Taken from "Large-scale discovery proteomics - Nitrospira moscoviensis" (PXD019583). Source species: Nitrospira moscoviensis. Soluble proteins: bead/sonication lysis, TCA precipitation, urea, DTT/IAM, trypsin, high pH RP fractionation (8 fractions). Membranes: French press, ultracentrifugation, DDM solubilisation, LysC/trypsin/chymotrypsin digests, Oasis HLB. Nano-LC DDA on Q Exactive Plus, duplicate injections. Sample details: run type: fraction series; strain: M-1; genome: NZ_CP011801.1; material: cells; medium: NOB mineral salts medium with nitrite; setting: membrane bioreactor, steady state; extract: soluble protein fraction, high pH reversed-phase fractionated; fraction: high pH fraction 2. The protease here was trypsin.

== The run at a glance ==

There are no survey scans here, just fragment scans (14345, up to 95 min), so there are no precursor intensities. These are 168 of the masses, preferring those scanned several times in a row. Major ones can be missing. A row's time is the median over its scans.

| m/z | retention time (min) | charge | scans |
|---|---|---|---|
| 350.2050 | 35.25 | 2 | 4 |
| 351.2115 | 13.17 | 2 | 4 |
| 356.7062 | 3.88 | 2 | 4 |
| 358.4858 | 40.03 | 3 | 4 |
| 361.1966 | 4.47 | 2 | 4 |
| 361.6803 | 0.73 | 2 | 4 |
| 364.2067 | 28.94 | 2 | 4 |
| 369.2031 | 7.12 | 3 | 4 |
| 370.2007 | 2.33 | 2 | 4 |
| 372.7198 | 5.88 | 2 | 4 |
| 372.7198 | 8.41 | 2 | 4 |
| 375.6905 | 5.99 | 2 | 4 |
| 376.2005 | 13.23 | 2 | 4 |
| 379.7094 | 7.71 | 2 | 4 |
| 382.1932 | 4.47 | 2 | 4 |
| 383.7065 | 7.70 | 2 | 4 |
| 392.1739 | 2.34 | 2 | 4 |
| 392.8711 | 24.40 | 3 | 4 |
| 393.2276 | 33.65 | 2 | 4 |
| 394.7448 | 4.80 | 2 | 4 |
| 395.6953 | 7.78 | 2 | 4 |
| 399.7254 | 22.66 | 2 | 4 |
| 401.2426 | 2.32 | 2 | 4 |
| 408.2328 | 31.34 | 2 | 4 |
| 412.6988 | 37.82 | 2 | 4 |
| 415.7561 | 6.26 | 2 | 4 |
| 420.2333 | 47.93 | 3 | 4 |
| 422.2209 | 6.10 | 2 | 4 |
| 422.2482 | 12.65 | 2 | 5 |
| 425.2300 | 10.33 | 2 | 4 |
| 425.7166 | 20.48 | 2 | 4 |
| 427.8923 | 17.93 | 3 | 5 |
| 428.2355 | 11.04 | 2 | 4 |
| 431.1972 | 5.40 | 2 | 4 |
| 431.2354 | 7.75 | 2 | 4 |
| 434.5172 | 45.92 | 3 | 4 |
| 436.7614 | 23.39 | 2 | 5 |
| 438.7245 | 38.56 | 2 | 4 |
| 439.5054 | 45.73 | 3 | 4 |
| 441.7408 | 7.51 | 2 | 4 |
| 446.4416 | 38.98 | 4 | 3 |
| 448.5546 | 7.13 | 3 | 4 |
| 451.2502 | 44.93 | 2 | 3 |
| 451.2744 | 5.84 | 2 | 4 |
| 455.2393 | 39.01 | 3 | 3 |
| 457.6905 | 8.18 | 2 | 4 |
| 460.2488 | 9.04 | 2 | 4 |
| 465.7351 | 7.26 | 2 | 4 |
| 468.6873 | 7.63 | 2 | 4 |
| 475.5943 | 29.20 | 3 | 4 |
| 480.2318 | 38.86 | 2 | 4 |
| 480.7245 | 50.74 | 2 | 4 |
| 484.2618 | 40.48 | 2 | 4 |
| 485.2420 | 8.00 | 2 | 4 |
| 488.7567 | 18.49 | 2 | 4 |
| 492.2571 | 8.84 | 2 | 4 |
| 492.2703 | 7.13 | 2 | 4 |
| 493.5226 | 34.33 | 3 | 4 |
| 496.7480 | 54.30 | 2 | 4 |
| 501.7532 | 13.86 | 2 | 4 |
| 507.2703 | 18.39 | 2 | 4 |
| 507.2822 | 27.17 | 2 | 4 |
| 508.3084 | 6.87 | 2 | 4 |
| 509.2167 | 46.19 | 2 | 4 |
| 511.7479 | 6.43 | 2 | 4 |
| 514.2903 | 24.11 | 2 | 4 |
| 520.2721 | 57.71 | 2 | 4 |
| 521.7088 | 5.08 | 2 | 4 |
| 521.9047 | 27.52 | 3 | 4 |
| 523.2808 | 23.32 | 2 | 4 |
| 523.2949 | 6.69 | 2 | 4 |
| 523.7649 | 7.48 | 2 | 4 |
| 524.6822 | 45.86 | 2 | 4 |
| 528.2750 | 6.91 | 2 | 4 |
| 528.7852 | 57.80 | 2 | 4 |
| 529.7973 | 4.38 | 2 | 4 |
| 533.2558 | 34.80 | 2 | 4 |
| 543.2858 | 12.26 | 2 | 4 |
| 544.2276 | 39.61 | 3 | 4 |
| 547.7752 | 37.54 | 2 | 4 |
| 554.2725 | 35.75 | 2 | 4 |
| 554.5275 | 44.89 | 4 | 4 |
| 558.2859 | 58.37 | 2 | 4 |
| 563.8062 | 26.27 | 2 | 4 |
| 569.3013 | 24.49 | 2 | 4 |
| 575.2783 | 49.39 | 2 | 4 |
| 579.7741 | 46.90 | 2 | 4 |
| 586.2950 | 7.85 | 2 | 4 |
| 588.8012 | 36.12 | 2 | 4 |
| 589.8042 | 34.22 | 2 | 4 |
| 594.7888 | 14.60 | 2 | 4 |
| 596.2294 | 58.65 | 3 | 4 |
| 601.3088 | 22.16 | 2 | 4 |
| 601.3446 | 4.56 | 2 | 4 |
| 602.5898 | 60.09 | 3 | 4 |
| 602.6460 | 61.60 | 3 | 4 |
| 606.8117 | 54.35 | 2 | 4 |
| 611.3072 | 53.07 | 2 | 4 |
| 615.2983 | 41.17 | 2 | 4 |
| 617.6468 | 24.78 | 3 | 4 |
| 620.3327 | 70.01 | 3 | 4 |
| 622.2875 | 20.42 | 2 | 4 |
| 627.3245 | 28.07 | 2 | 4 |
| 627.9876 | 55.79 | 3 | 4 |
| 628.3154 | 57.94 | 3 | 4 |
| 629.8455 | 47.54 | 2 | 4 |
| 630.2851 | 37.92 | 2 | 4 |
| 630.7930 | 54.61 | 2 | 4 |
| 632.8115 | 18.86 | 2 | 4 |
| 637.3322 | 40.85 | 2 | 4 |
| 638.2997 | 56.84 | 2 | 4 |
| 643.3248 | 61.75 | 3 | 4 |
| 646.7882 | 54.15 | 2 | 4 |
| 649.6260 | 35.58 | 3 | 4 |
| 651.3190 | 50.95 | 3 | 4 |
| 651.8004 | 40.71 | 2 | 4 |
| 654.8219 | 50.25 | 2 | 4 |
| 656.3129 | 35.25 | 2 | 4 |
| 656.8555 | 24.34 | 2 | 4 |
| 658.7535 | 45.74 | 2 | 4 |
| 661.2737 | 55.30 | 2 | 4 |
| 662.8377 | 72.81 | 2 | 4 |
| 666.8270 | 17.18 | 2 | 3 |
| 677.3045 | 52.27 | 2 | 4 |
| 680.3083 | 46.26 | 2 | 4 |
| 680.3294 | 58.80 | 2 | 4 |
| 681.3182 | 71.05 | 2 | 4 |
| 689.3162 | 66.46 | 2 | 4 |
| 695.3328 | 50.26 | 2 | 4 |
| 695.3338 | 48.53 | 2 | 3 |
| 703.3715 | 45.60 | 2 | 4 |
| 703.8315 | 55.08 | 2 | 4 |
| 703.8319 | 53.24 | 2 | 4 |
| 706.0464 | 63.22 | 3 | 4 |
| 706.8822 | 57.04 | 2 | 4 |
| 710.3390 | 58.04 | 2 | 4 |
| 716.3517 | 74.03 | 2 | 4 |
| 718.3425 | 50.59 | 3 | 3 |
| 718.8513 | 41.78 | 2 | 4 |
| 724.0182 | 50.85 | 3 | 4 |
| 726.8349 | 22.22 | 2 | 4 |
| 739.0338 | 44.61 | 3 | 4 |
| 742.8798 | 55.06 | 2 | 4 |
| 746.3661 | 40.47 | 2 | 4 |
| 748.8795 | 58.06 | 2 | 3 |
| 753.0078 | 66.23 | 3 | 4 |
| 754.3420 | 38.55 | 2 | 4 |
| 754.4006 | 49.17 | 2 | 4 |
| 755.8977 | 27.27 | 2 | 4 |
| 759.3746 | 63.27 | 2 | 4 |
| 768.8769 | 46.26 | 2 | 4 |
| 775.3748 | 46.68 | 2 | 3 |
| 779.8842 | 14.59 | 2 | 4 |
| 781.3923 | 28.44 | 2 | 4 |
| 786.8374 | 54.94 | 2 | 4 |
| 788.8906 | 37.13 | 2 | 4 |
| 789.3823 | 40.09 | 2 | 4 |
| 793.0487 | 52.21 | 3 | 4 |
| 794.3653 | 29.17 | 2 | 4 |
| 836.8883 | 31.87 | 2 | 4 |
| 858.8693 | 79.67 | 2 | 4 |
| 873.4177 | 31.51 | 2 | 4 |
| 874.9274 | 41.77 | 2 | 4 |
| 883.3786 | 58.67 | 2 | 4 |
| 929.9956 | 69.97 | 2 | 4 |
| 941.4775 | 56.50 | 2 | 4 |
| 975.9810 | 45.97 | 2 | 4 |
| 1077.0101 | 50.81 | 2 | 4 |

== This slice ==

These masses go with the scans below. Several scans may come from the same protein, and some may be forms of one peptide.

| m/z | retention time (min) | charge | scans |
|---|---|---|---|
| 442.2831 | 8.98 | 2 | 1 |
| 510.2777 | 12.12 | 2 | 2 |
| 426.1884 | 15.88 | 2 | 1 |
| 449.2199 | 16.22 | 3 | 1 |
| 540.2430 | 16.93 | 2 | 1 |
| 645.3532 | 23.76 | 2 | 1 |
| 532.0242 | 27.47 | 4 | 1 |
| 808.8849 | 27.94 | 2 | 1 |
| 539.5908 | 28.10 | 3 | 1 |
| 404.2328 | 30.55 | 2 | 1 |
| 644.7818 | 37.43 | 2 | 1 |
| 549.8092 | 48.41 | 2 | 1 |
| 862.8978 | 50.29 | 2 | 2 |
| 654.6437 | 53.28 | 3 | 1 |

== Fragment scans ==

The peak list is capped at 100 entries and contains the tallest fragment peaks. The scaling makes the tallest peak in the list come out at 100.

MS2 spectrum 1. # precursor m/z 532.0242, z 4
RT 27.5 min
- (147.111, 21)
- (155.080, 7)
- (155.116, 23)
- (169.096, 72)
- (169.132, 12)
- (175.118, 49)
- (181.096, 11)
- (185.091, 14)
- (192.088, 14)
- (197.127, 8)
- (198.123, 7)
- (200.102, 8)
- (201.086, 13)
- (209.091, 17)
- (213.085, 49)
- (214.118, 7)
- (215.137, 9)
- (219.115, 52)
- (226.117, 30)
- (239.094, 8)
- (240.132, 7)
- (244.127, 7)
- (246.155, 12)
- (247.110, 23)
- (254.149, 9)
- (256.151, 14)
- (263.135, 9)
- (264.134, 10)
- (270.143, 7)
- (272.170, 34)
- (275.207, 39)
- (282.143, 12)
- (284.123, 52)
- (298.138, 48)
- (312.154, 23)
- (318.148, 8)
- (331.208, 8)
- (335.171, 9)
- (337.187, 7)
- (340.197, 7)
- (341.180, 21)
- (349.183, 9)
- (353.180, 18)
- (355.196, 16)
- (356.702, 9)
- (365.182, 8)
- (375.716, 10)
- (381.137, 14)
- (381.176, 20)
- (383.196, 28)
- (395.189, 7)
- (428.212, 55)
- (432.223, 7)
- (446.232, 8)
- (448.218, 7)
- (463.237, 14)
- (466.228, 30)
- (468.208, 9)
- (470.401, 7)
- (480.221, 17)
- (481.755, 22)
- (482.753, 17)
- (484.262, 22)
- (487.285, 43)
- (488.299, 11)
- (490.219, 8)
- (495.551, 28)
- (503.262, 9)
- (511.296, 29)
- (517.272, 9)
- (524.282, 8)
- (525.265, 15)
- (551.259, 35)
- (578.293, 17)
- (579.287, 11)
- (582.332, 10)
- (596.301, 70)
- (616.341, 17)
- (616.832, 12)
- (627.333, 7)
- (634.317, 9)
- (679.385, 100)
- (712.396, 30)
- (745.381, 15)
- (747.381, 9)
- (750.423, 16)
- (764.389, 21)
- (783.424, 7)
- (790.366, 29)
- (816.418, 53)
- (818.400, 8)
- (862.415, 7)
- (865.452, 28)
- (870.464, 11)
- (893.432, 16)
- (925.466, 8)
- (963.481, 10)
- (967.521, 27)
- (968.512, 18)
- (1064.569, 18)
Sequence: KSPDPAPAEPAPPSAPQPDKK 99%
Source protein: Uncharacterized protein (NITMOv2_3779, A0A0K2GGT6)
Fragment matches: 147.111: y1 +K | 275.207: y2 +K | 487.285: y4 +PD | 712.396: y6 +PQ | 356.702: y6^2 | 870.464: y8 +SA | 967.521: y9 +P | 484.262: y9^2 | 1064.569: y10 +P | 616.832: y12^2 +PA | 428.212: b4 | 525.265: b5 +P | 263.135: b5^2 | 596.301: b6 +A | 764.389: b8 +PA | 893.432: b9 +E | 198.123: b2-H2O | 578.293: b6-H2O | 240.132: internal APA | 264.134: internal PPS-H2O | 282.143: internal PPS | 284.123: internal DPA | 298.138: internal PAE | 337.187: internal PAPA | 341.180: internal PDK | 353.180: internal APPS | 381.176: internal PDPA | 395.189: internal PAEP | 466.228: internal PAPAE
Looks chimeric with: M[Oxidation]VAEVNIDR (2+), giving 175.118: y1 | 247.110: b2 | 318.148: b3 | 517.272: y4 | 616.341: y5 | 745.381: y6 | 816.418: y7

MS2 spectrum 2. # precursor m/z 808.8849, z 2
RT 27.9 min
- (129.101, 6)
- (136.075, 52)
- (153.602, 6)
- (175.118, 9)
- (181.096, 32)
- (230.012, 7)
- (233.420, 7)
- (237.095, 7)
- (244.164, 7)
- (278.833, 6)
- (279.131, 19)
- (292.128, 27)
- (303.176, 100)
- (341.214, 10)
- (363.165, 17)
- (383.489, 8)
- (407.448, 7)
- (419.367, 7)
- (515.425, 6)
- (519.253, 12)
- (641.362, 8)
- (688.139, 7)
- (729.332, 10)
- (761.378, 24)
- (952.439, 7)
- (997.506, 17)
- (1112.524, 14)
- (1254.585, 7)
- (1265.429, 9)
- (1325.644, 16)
Sequence: YQAAADHVIETDQR 99%
Source protein: Shikimate kinase (aroK, A0A0K2G759)
Fragment matches: 175.118: y1 +R | 303.176: y2 +Q | 519.253: y4 +TD | 761.378: y6 +IE | 997.506: y8 +HV | 1112.524: y9 +D | 1254.585: y11 +AA | 1325.644: y12 +A | 292.128: b2 +YQ | 363.165: b3 +A | 952.439: b9-NH3 | 136.075: Imm-Y

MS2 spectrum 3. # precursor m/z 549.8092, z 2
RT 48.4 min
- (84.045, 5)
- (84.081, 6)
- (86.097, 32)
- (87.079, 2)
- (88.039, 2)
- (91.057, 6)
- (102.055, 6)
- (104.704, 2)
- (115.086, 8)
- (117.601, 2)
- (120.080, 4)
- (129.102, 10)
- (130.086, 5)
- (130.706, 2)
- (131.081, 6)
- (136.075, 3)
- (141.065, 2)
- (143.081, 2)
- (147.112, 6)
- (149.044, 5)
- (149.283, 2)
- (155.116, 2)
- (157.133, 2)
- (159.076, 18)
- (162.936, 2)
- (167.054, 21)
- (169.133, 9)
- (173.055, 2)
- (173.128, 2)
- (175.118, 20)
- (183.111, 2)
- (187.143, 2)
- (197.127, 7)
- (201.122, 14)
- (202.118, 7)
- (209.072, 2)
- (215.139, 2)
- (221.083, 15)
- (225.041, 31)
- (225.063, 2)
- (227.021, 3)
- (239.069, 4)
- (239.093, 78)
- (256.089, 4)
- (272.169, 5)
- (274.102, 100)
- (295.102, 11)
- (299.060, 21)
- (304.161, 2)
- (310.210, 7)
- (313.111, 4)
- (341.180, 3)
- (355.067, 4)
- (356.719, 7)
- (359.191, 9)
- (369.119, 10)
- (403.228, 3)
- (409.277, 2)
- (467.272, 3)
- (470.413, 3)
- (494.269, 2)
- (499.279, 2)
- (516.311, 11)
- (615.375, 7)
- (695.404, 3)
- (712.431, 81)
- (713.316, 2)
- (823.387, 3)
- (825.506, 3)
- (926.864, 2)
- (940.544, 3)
Sequence: TGDIPVLVER 99%
Source protein: Putative transmembrane signal transduction receptor and sigma-54 dependent response regulator (NITMOv2_0792, A0A0K2G9E2)
Fragment matches: 175.118: y1 +R | 304.161: y2 +E | 403.228: y3 +V | 516.311: y4 +L | 615.375: y5 +V | 712.431: y6 +P | 356.719: y6^2 | 940.544: y8 +DI | 159.076: b2 +TG | 274.102: b3 +D | 695.404: y6-NH3 | 141.065: b2-H2O | 256.089: b3-H2O | 131.081: a2 | 169.133: internal PV-CO | 173.055: internal GD | 197.127: internal PV | 310.210: internal IPV | 409.277: internal PVLV | 84.045: Imm-E-H2O | 86.097: Imm-L/I | 88.039: Imm-D | 102.055: Imm-E

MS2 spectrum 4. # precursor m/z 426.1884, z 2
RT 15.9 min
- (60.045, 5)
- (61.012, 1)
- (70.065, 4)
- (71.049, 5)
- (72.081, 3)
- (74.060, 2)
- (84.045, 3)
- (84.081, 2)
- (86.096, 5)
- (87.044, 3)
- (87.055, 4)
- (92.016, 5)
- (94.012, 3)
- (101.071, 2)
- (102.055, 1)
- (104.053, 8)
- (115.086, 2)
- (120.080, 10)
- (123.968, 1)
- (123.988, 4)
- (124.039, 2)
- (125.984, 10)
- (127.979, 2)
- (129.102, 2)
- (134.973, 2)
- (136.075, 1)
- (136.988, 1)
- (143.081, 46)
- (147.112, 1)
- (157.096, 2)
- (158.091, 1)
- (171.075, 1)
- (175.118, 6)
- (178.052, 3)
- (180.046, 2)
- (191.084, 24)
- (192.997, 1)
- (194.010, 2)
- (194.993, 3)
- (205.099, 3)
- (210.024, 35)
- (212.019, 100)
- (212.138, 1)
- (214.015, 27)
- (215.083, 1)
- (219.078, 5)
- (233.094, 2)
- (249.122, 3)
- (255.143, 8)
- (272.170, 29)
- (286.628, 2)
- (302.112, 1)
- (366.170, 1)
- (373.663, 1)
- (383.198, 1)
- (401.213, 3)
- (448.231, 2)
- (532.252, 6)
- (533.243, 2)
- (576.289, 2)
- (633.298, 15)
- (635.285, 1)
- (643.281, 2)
Sequence: SMTMEPR 99%
Source protein: Dihydroorotate dehydrogenase (pyrD, A0A0K2G972)
Fragment matches: 175.118: y1 +R | 272.170: y2 +P | 401.213: y3 +E | 532.252: y4 +M | 633.298: y5 +T | 219.078: b2 +SM | 158.091: y1-NH3 | 255.143: y2-NH3 | 383.198: y3-H2O | 373.663: y6-H2O^2 | 302.112: b3-H2O | 60.045: a1 | 191.084: a2 | 70.065: Imm-P | 74.060: Imm-T | 84.045: Imm-E-H2O | 102.055: Imm-E | 104.053: Imm-M

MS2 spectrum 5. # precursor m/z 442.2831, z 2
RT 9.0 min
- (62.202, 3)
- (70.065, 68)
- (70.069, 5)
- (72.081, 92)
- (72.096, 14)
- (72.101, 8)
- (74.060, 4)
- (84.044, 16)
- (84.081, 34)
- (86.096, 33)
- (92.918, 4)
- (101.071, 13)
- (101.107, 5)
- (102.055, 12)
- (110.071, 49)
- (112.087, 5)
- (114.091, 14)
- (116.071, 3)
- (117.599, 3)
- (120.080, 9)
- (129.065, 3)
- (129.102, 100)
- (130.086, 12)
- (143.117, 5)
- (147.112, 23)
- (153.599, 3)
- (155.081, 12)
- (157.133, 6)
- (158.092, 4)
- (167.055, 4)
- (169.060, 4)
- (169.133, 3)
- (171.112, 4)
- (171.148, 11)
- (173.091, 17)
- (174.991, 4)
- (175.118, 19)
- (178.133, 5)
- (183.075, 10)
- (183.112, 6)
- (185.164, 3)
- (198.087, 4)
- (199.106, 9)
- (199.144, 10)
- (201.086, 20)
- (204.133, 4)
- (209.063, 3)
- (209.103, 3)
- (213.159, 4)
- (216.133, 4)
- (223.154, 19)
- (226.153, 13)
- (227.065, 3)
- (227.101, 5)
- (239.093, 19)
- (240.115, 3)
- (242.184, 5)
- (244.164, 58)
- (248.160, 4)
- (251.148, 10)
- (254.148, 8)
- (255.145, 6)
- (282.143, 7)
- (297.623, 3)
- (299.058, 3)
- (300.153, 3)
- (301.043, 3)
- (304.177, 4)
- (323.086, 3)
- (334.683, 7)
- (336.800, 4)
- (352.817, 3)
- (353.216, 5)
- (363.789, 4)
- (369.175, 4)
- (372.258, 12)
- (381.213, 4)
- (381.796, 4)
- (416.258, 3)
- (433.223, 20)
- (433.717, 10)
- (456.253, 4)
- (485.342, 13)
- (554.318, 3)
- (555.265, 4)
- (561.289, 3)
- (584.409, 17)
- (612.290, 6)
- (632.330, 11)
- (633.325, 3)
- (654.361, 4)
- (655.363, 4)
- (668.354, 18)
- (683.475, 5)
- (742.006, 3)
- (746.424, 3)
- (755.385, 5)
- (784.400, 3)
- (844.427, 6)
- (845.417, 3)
Sequence: EAVVIKPK 99%
Source protein: Dihydroorotate dehydrogenase (pyrD, A0A0K2G972)
Fragment matches: 147.112: y1 +K | 244.164: y2 +P | 372.258: y3 +K | 485.342: y4 +I | 584.409: y5 +V | 683.475: y6 +V | 201.086: b2 +EA | 300.153: b3 +V | 129.102: y1-H2O | 130.086: y1-NH3 | 226.153: y2-H2O | 183.075: b2-H2O | 282.143: b3-H2O | 381.213: b4-H2O | 102.055: a1 | 173.091: a2 | 70.065: Imm-P | 72.081: Imm-V | 84.044: Imm-E-H2O | 84.081: Imm-K-NH3 | 86.096: Imm-L/I | 101.107: Imm-K

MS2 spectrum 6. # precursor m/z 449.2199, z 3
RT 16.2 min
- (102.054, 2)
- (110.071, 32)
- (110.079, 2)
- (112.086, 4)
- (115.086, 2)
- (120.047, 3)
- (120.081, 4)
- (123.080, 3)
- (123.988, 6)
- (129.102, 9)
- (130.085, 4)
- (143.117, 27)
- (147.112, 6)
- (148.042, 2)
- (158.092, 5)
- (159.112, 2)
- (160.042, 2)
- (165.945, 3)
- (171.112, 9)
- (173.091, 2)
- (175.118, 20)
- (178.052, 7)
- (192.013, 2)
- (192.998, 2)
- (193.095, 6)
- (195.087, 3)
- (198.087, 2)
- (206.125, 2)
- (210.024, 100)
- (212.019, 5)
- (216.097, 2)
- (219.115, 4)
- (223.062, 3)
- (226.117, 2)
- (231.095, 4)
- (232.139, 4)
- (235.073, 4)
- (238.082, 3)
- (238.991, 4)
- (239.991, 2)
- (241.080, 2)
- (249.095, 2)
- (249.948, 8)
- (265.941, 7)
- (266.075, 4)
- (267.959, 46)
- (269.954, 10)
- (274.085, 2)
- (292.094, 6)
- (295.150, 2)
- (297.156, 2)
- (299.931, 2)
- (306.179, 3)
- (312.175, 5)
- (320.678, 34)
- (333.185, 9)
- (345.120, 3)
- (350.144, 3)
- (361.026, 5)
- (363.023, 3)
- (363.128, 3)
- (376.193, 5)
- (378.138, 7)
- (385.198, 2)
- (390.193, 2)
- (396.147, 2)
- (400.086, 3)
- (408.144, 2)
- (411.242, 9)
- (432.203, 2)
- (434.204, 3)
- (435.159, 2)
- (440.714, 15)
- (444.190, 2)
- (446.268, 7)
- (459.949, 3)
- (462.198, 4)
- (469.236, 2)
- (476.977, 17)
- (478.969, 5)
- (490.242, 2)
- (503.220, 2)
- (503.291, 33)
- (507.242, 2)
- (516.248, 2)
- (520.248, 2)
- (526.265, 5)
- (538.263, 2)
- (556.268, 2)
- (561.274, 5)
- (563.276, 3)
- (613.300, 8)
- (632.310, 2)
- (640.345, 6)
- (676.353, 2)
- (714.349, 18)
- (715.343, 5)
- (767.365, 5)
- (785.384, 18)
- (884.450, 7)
Sequence: VAGSM[Oxidation]VATSDVHR 99%
Source protein: Putative 2,3-bisphosphoglycerate-independent phosphoglycerate mutase (apgM, A0A0K2GIS0)
Fragment matches: 175.118: y1 +R | 312.175: y2 +H | 411.242: y3 +V | 206.125: y3^2 | 526.265: y4 +D | 613.300: y5 +S | 714.349: y6 +T | 785.384: y7 +A | 884.450: y8 +V | 516.248: y9^2 +M[Oxidation] | 171.112: b2 +VA | 462.198: b5 +GSM[Oxidation] | 561.274: b6 +V | 632.310: b7 +A | 158.092: y1-NH3 | 295.150: y2-NH3 | 767.365: y7-H2O | 507.242: y9-H2O^2 | 297.156: b4-H2O | 444.190: b5-H2O | 715.343: b8-H2O | 143.117: a2 | 434.204: a5 | 198.087: internal AGS-H2O | 216.097: internal AGS | 274.085: internal GSM[Oxidation]-H2O | 292.094: internal GSM[Oxidation] | 363.128: internal AGSM[Oxidation] | 110.071: Imm-H | 112.086: Imm-R-NH3

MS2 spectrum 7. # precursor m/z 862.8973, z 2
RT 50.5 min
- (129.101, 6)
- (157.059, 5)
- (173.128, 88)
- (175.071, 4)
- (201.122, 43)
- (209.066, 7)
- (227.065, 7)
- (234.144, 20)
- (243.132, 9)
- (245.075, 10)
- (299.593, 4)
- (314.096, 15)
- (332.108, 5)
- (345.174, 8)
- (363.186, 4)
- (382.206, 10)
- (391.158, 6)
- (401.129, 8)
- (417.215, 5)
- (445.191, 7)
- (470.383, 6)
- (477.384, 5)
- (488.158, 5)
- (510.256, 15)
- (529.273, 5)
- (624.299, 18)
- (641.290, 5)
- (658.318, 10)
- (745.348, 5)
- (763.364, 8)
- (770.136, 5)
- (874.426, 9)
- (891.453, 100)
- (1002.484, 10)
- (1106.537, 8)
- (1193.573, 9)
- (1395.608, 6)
Sequence: SIEDSSSQPGLNFESK 99%
Source protein: Porin (NITMOv2_3414, A0A0K2GFS7)
Fragment matches: 234.144: y2 +SK | 363.186: y3 +E | 510.256: y4 +F | 624.299: y5 +N | 891.453: y8 +PGL | 1106.537: y10 +SQ | 1193.573: y11 +S | 201.122: b2 +SI | 445.191: b4 +ED | 129.101: y1-H2O | 345.174: y3-H2O | 874.426: y8-NH3 | 1002.484: y9-NH3 | 173.128: a2 | 157.059: internal SS-H2O | 175.071: internal SS | 227.065: internal ED-H2O | 243.132: internal IE | 245.075: internal ED | 314.096: internal EDS-H2O | 332.108: internal EDS | 382.206: internal PGLN | 391.158: internal NFE | 529.273: internal PGLNF | 658.318: internal PGLNFE

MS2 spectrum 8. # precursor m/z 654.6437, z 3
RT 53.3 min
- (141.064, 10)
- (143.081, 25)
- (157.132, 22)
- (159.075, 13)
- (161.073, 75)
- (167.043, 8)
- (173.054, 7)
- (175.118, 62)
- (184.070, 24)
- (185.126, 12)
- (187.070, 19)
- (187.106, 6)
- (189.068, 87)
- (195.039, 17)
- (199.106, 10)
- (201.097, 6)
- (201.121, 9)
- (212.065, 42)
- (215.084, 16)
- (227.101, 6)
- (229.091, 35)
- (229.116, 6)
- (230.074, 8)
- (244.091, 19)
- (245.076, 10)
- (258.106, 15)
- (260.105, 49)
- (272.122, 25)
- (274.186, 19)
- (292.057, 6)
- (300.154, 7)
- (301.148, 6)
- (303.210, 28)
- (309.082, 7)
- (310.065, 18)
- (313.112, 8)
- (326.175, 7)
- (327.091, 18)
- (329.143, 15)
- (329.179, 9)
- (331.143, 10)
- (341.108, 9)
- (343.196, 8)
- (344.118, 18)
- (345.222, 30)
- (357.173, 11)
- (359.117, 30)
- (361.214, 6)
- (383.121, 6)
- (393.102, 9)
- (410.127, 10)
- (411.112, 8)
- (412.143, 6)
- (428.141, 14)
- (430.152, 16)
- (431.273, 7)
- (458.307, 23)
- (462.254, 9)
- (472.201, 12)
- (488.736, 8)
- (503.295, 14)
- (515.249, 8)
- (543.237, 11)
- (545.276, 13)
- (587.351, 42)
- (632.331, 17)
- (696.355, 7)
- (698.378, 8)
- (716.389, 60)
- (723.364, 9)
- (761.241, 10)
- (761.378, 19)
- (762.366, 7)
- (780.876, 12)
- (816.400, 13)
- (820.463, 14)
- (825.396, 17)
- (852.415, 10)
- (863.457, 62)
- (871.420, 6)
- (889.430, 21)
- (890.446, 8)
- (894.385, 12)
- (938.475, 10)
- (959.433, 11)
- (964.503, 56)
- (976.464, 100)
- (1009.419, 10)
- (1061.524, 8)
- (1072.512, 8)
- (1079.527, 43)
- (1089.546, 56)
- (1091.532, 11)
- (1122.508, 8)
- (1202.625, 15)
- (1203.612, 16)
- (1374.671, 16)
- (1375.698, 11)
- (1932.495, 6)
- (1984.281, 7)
Sequence: GMAAADAGDIISQEEAEKR 99%
Source protein: Uncharacterized protein (NITMOv2_1311, A0A0K2GA38)
Fragment matches: 175.118: y1 +R | 303.210: y2 +K | 503.295: y4 +AE | 632.331: y5 +E | 761.378: y6 +E | 889.430: y7 +Q | 976.464: y8 +S | 488.736: y8^2 | 1089.546: y9 +I | 545.276: y9^2 | 1202.625: y10 +I | 1374.671: y12 +GD | 723.364: y13^2 +A | 780.876: y14^2 +D | 816.400: y15^2 +A | 189.068: b2 +GM | 260.105: b3 +A | 331.143: b4 +A | 871.420: y7-H2O | 959.433: y8-NH3 | 1072.512: y9-NH3 | 161.073: a2 | 244.091: internal DAG | 258.106: internal AAD | 329.143: internal AAAD | 329.179: internal ISQ | 357.173: internal AGDI | 359.117: internal DAGD
Looks chimeric with: VGDVIEAYTVDK (2+), giving 272.122: b3 | 462.254: y4 | 696.355: y6 | 825.396: y7 | 938.475: y8

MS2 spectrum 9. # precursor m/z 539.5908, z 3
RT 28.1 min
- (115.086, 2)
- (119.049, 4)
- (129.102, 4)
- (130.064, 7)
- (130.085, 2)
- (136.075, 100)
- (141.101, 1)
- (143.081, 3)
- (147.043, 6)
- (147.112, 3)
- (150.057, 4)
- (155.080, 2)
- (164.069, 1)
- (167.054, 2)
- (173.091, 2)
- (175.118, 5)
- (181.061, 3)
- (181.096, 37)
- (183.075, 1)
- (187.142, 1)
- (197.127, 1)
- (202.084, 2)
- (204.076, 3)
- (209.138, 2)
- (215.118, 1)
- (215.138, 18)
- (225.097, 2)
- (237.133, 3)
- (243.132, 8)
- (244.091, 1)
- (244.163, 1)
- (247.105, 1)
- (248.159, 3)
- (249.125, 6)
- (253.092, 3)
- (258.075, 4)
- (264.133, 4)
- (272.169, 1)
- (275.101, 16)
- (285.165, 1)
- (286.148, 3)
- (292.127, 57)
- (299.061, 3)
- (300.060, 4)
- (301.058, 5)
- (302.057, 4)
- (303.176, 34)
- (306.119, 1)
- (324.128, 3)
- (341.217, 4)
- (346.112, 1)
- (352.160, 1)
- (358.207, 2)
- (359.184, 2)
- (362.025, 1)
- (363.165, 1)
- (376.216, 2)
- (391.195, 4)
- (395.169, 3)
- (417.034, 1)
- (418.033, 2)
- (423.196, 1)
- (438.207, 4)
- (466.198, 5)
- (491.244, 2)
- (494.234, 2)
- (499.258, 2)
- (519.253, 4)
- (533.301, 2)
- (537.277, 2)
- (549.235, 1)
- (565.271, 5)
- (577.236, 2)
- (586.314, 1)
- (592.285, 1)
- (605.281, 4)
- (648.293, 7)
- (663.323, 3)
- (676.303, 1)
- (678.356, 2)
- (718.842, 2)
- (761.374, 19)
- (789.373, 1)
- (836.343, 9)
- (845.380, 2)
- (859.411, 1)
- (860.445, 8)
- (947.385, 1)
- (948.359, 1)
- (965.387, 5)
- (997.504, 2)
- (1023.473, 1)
Same neutral mass as scan 2, in a different charge state and at about the same time. Shared peaks include scan 2's b2, b3, y1, y2, y4, y6 and y8.
Sequence: YQAAADHVIETDQR 99%
Source protein: Shikimate kinase (aroK, A0A0K2G759)
Fragment matches: 175.118: y1 +R | 303.176: y2 +Q | 519.253: y4 +TD | 648.293: y5 +E | 761.374: y6 +I | 860.445: y7 +V | 997.504: y8 +H | 499.258: y8^2 | 592.285: y10^2 +AD | 663.323: y12^2 +AA | 292.127: b2 +YQ | 363.165: b3 +A | 285.165: y2-H2O | 286.148: y2-NH3 | 718.842: y13-NH3^2 | 275.101: b2-NH3 | 264.133: a2 | 115.086: internal AA-CO | 143.081: internal AA | 209.138: internal HV-CO | 215.138: internal IE-CO | 225.097: internal DH-CO | 237.133: internal HV | 243.132: internal IE | 244.091: internal DQ | 253.092: internal DH | 324.128: internal ADH | 352.160: internal DHV | 423.196: internal ADHV | 136.075: Imm-Y

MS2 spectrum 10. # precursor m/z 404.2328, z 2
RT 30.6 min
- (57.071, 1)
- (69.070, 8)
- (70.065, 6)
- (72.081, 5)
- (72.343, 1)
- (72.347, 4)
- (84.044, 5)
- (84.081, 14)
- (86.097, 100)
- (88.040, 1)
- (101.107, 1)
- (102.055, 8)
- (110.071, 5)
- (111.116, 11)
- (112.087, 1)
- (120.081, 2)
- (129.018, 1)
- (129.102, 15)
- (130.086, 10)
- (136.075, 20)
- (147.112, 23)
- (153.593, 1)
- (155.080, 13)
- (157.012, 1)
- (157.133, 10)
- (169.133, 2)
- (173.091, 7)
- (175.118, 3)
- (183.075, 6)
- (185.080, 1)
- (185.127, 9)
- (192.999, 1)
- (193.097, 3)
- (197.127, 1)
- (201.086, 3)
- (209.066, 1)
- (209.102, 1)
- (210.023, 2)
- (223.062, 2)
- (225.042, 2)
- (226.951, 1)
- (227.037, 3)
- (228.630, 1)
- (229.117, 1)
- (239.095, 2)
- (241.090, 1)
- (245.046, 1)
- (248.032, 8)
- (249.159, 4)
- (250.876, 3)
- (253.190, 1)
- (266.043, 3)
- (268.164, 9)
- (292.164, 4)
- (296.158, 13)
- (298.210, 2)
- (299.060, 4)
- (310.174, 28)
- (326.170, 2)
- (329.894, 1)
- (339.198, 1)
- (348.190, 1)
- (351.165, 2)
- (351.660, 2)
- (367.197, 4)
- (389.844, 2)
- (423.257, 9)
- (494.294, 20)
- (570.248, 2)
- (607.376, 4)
Sequence: EAIALYK 99%
Source protein: Uncharacterized protein (NITMOv2_3779, A0A0K2GGT6)
Fragment matches: 147.112: y1 +K | 310.174: y2 +Y | 423.257: y3 +L | 494.294: y4 +A | 607.376: y5 +I | 201.086: b2 +EA | 129.102: y1-H2O | 130.086: y1-NH3 | 292.164: y2-H2O | 183.075: b2-H2O | 296.158: b3-H2O | 367.197: b4-H2O | 102.055: a1 | 173.091: a2 | 157.133: internal AI-CO | 185.127: internal AI | 298.210: internal IAL | 348.190: internal ALY | 84.044: Imm-E-H2O | 84.081: Imm-K-NH3 | 86.097: Imm-L/I | 101.107: Imm-K | 136.075: Imm-Y

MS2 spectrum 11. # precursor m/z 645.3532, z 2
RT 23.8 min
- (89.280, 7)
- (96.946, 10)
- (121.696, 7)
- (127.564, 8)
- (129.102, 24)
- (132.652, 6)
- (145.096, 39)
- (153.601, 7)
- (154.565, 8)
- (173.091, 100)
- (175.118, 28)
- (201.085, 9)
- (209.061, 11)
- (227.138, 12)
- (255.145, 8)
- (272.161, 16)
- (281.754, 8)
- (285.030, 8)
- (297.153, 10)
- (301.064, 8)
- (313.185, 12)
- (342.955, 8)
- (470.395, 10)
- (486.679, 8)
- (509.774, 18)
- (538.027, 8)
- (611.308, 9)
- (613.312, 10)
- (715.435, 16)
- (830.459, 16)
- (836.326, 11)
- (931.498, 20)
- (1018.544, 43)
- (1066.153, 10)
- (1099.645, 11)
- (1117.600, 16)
Sequence: TAVSTDAEIVKR 90%
Source protein: Shikimate kinase (aroK, A0A0K2G759)
Fragment matches: 175.118: y1 +R | 715.435: y6 | 830.459: y7 +D | 931.498: y8 +T | 1018.544: y9 +S | 509.774: y9^2 | 1117.600: y10 +V | 173.091: b2 +TA | 272.161: b3 +V | 145.096: a2 | 201.085: internal AE

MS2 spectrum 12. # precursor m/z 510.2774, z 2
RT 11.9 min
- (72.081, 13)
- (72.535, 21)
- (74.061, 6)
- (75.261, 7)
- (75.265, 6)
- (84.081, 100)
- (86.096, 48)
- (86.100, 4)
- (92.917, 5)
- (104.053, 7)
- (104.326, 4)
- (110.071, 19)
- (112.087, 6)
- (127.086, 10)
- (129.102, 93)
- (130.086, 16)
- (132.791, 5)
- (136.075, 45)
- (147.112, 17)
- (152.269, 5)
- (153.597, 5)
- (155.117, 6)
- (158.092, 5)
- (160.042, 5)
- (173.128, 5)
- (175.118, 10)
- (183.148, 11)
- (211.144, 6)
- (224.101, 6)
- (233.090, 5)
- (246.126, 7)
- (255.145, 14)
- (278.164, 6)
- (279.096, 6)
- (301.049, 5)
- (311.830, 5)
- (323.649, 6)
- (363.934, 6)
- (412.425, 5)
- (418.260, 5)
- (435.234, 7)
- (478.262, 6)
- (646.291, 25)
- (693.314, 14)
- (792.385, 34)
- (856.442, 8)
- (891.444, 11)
Sequence: KVVEEYPR 99%
Source protein: Uncharacterized protein (NITMOv2_3779, A0A0K2GGT6)
Fragment matches: 175.118: y1 +R | 435.234: y3 +YP | 693.314: y5 +EE | 792.385: y6 +V | 891.444: y7 +V | 158.092: y1-NH3 | 255.145: y2-NH3 | 211.144: b2-NH3 | 72.081: Imm-V | 84.081: Imm-K-NH3 | 112.087: Imm-R-NH3 | 136.075: Imm-Y

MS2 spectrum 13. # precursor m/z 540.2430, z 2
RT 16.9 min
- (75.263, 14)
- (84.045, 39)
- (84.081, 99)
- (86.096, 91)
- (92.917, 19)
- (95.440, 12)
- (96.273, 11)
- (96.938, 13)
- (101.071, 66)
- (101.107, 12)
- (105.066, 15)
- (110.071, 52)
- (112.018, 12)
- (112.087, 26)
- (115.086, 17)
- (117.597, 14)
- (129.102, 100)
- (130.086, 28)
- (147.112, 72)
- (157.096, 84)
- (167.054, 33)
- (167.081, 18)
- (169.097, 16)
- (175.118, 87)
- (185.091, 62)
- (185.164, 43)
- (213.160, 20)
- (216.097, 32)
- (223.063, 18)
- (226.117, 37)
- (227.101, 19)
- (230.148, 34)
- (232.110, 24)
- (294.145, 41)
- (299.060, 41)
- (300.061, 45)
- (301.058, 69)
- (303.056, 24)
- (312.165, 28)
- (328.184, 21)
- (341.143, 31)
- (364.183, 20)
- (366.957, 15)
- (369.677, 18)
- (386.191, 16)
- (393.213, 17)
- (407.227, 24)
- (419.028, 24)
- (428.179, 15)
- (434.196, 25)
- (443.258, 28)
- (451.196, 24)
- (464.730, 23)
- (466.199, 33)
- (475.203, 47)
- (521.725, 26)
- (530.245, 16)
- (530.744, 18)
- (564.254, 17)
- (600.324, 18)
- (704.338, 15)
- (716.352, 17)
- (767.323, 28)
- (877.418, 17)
Sequence: SPQDMGAVM[Oxidation]K 95%
Source protein: GatB/YqeY domain-containing protein (NITMOv2_1125, A0A0K2G9A9)
Fragment matches: 147.112: y1 +K | 294.145: y2 +M[Oxidation] | 393.213: y3 +V | 185.091: b2 +SP | 428.179: b4 +QD | 129.102: y1-H2O | 130.086: y1-NH3 | 230.148: y2-CH4SO | 167.081: b2-H2O | 157.096: a2 | 84.045: Imm-Q-NH3 | 84.081: Imm-K-NH3 | 101.071: Imm-Q | 101.107: Imm-K

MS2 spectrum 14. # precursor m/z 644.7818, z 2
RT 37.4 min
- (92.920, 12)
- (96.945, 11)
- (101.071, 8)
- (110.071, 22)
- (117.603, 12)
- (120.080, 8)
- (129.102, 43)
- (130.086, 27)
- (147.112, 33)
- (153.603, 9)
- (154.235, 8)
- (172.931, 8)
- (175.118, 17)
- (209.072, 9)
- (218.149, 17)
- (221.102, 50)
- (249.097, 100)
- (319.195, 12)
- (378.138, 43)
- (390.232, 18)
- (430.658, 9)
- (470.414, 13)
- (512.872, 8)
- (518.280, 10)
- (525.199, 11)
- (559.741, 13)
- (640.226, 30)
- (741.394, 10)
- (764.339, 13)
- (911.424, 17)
Sequence: [Gln->pyro-Glu]-QHEFDMQATAK 99%
Source protein: Putative transmembrane signal transduction receptor and sigma-54 dependent response regulator (NITMOv2_0792, A0A0K2G9E2)
Fragment matches: 147.112: y1 +K | 218.149: y2 +A | 319.195: y3 +T | 390.232: y4 +A | 911.424: y8 | 249.097: b2 +[Gln->pyro-Glu]-QH | 378.138: b3 +E | 525.199: b4 +F | 640.226: b5 +D | 129.102: y1-H2O | 130.086: y1-NH3 | 221.102: a2 | 101.071: Imm-Q | 110.071: Imm-H | 120.080: Imm-F

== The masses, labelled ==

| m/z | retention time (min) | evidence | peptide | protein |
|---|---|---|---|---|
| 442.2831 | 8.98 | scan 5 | EAVVIKPK | pyrD |
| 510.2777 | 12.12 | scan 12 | KVVEEYPR | Uncharacterized protein (A0A0K2GGT6) |
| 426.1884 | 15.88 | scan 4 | SMTMEPR | pyrD |
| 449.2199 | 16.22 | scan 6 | VAGSM[Oxidation]VATSDVHR | apgM |
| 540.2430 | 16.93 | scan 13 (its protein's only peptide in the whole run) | SPQDMGAVM[Oxidation]K | GatB/YqeY domain-containing protein (A0A0K2G9A9) (rests on one peptide) |
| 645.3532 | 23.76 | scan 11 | TAVSTDAEIVKR | aroK |
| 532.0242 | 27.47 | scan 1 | KSPDPAPAEPAPPSAPQPDKK | Uncharacterized protein (A0A0K2GGT6) |
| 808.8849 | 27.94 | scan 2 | YQAAADHVIETDQR | aroK |
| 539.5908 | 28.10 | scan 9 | YQAAADHVIETDQR | aroK |
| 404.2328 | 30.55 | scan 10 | EAIALYK | Uncharacterized protein (A0A0K2GGT6) |
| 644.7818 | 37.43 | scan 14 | [Gln->pyro-Glu]-QHEFDMQATAK | Putative transmembrane signal transduction receptor and sigma-54 dependent response regulator (A0A0K2G9E2) |
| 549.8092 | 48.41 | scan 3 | TGDIPVLVER | Putative transmembrane signal transduction receptor and sigma-54 dependent response regulator (A0A0K2G9E2) |
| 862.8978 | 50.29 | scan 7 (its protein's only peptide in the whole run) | SIEDSSSQPGLNFESK | Porin (A0A0K2GFS7) (rests on one peptide) |
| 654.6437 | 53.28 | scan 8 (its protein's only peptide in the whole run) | GMAAADAGDIISQEEAEKR | Uncharacterized protein (A0A0K2GA38) (rests on one peptide) |

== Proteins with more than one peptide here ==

- Scans 1, 10 and 12: 3 peptides of Uncharacterized protein (NITMOv2_3779, A0A0K2GGT6). These scans cover residues 93-107 and 236-256 of its 256 residues.
- Scans 2, 9 and 11: 2 peptides of Shikimate kinase (aroK, A0A0K2G759). These scans cover residues 27-38 and 140-153 of its 166 residues.
- Scans 3 and 14: 2 peptides of Putative transmembrane signal transduction receptor and sigma-54 dependent response regulator (NITMOv2_0792, A0A0K2G9E2). These scans cover residues 638-647 and 738-748 of its 846 residues.
- Scans 4 and 5: 2 peptides of Dihydroorotate dehydrogenase (pyrD, A0A0K2G972). These scans cover residues 46-52 and 204-211 of its 309 residues.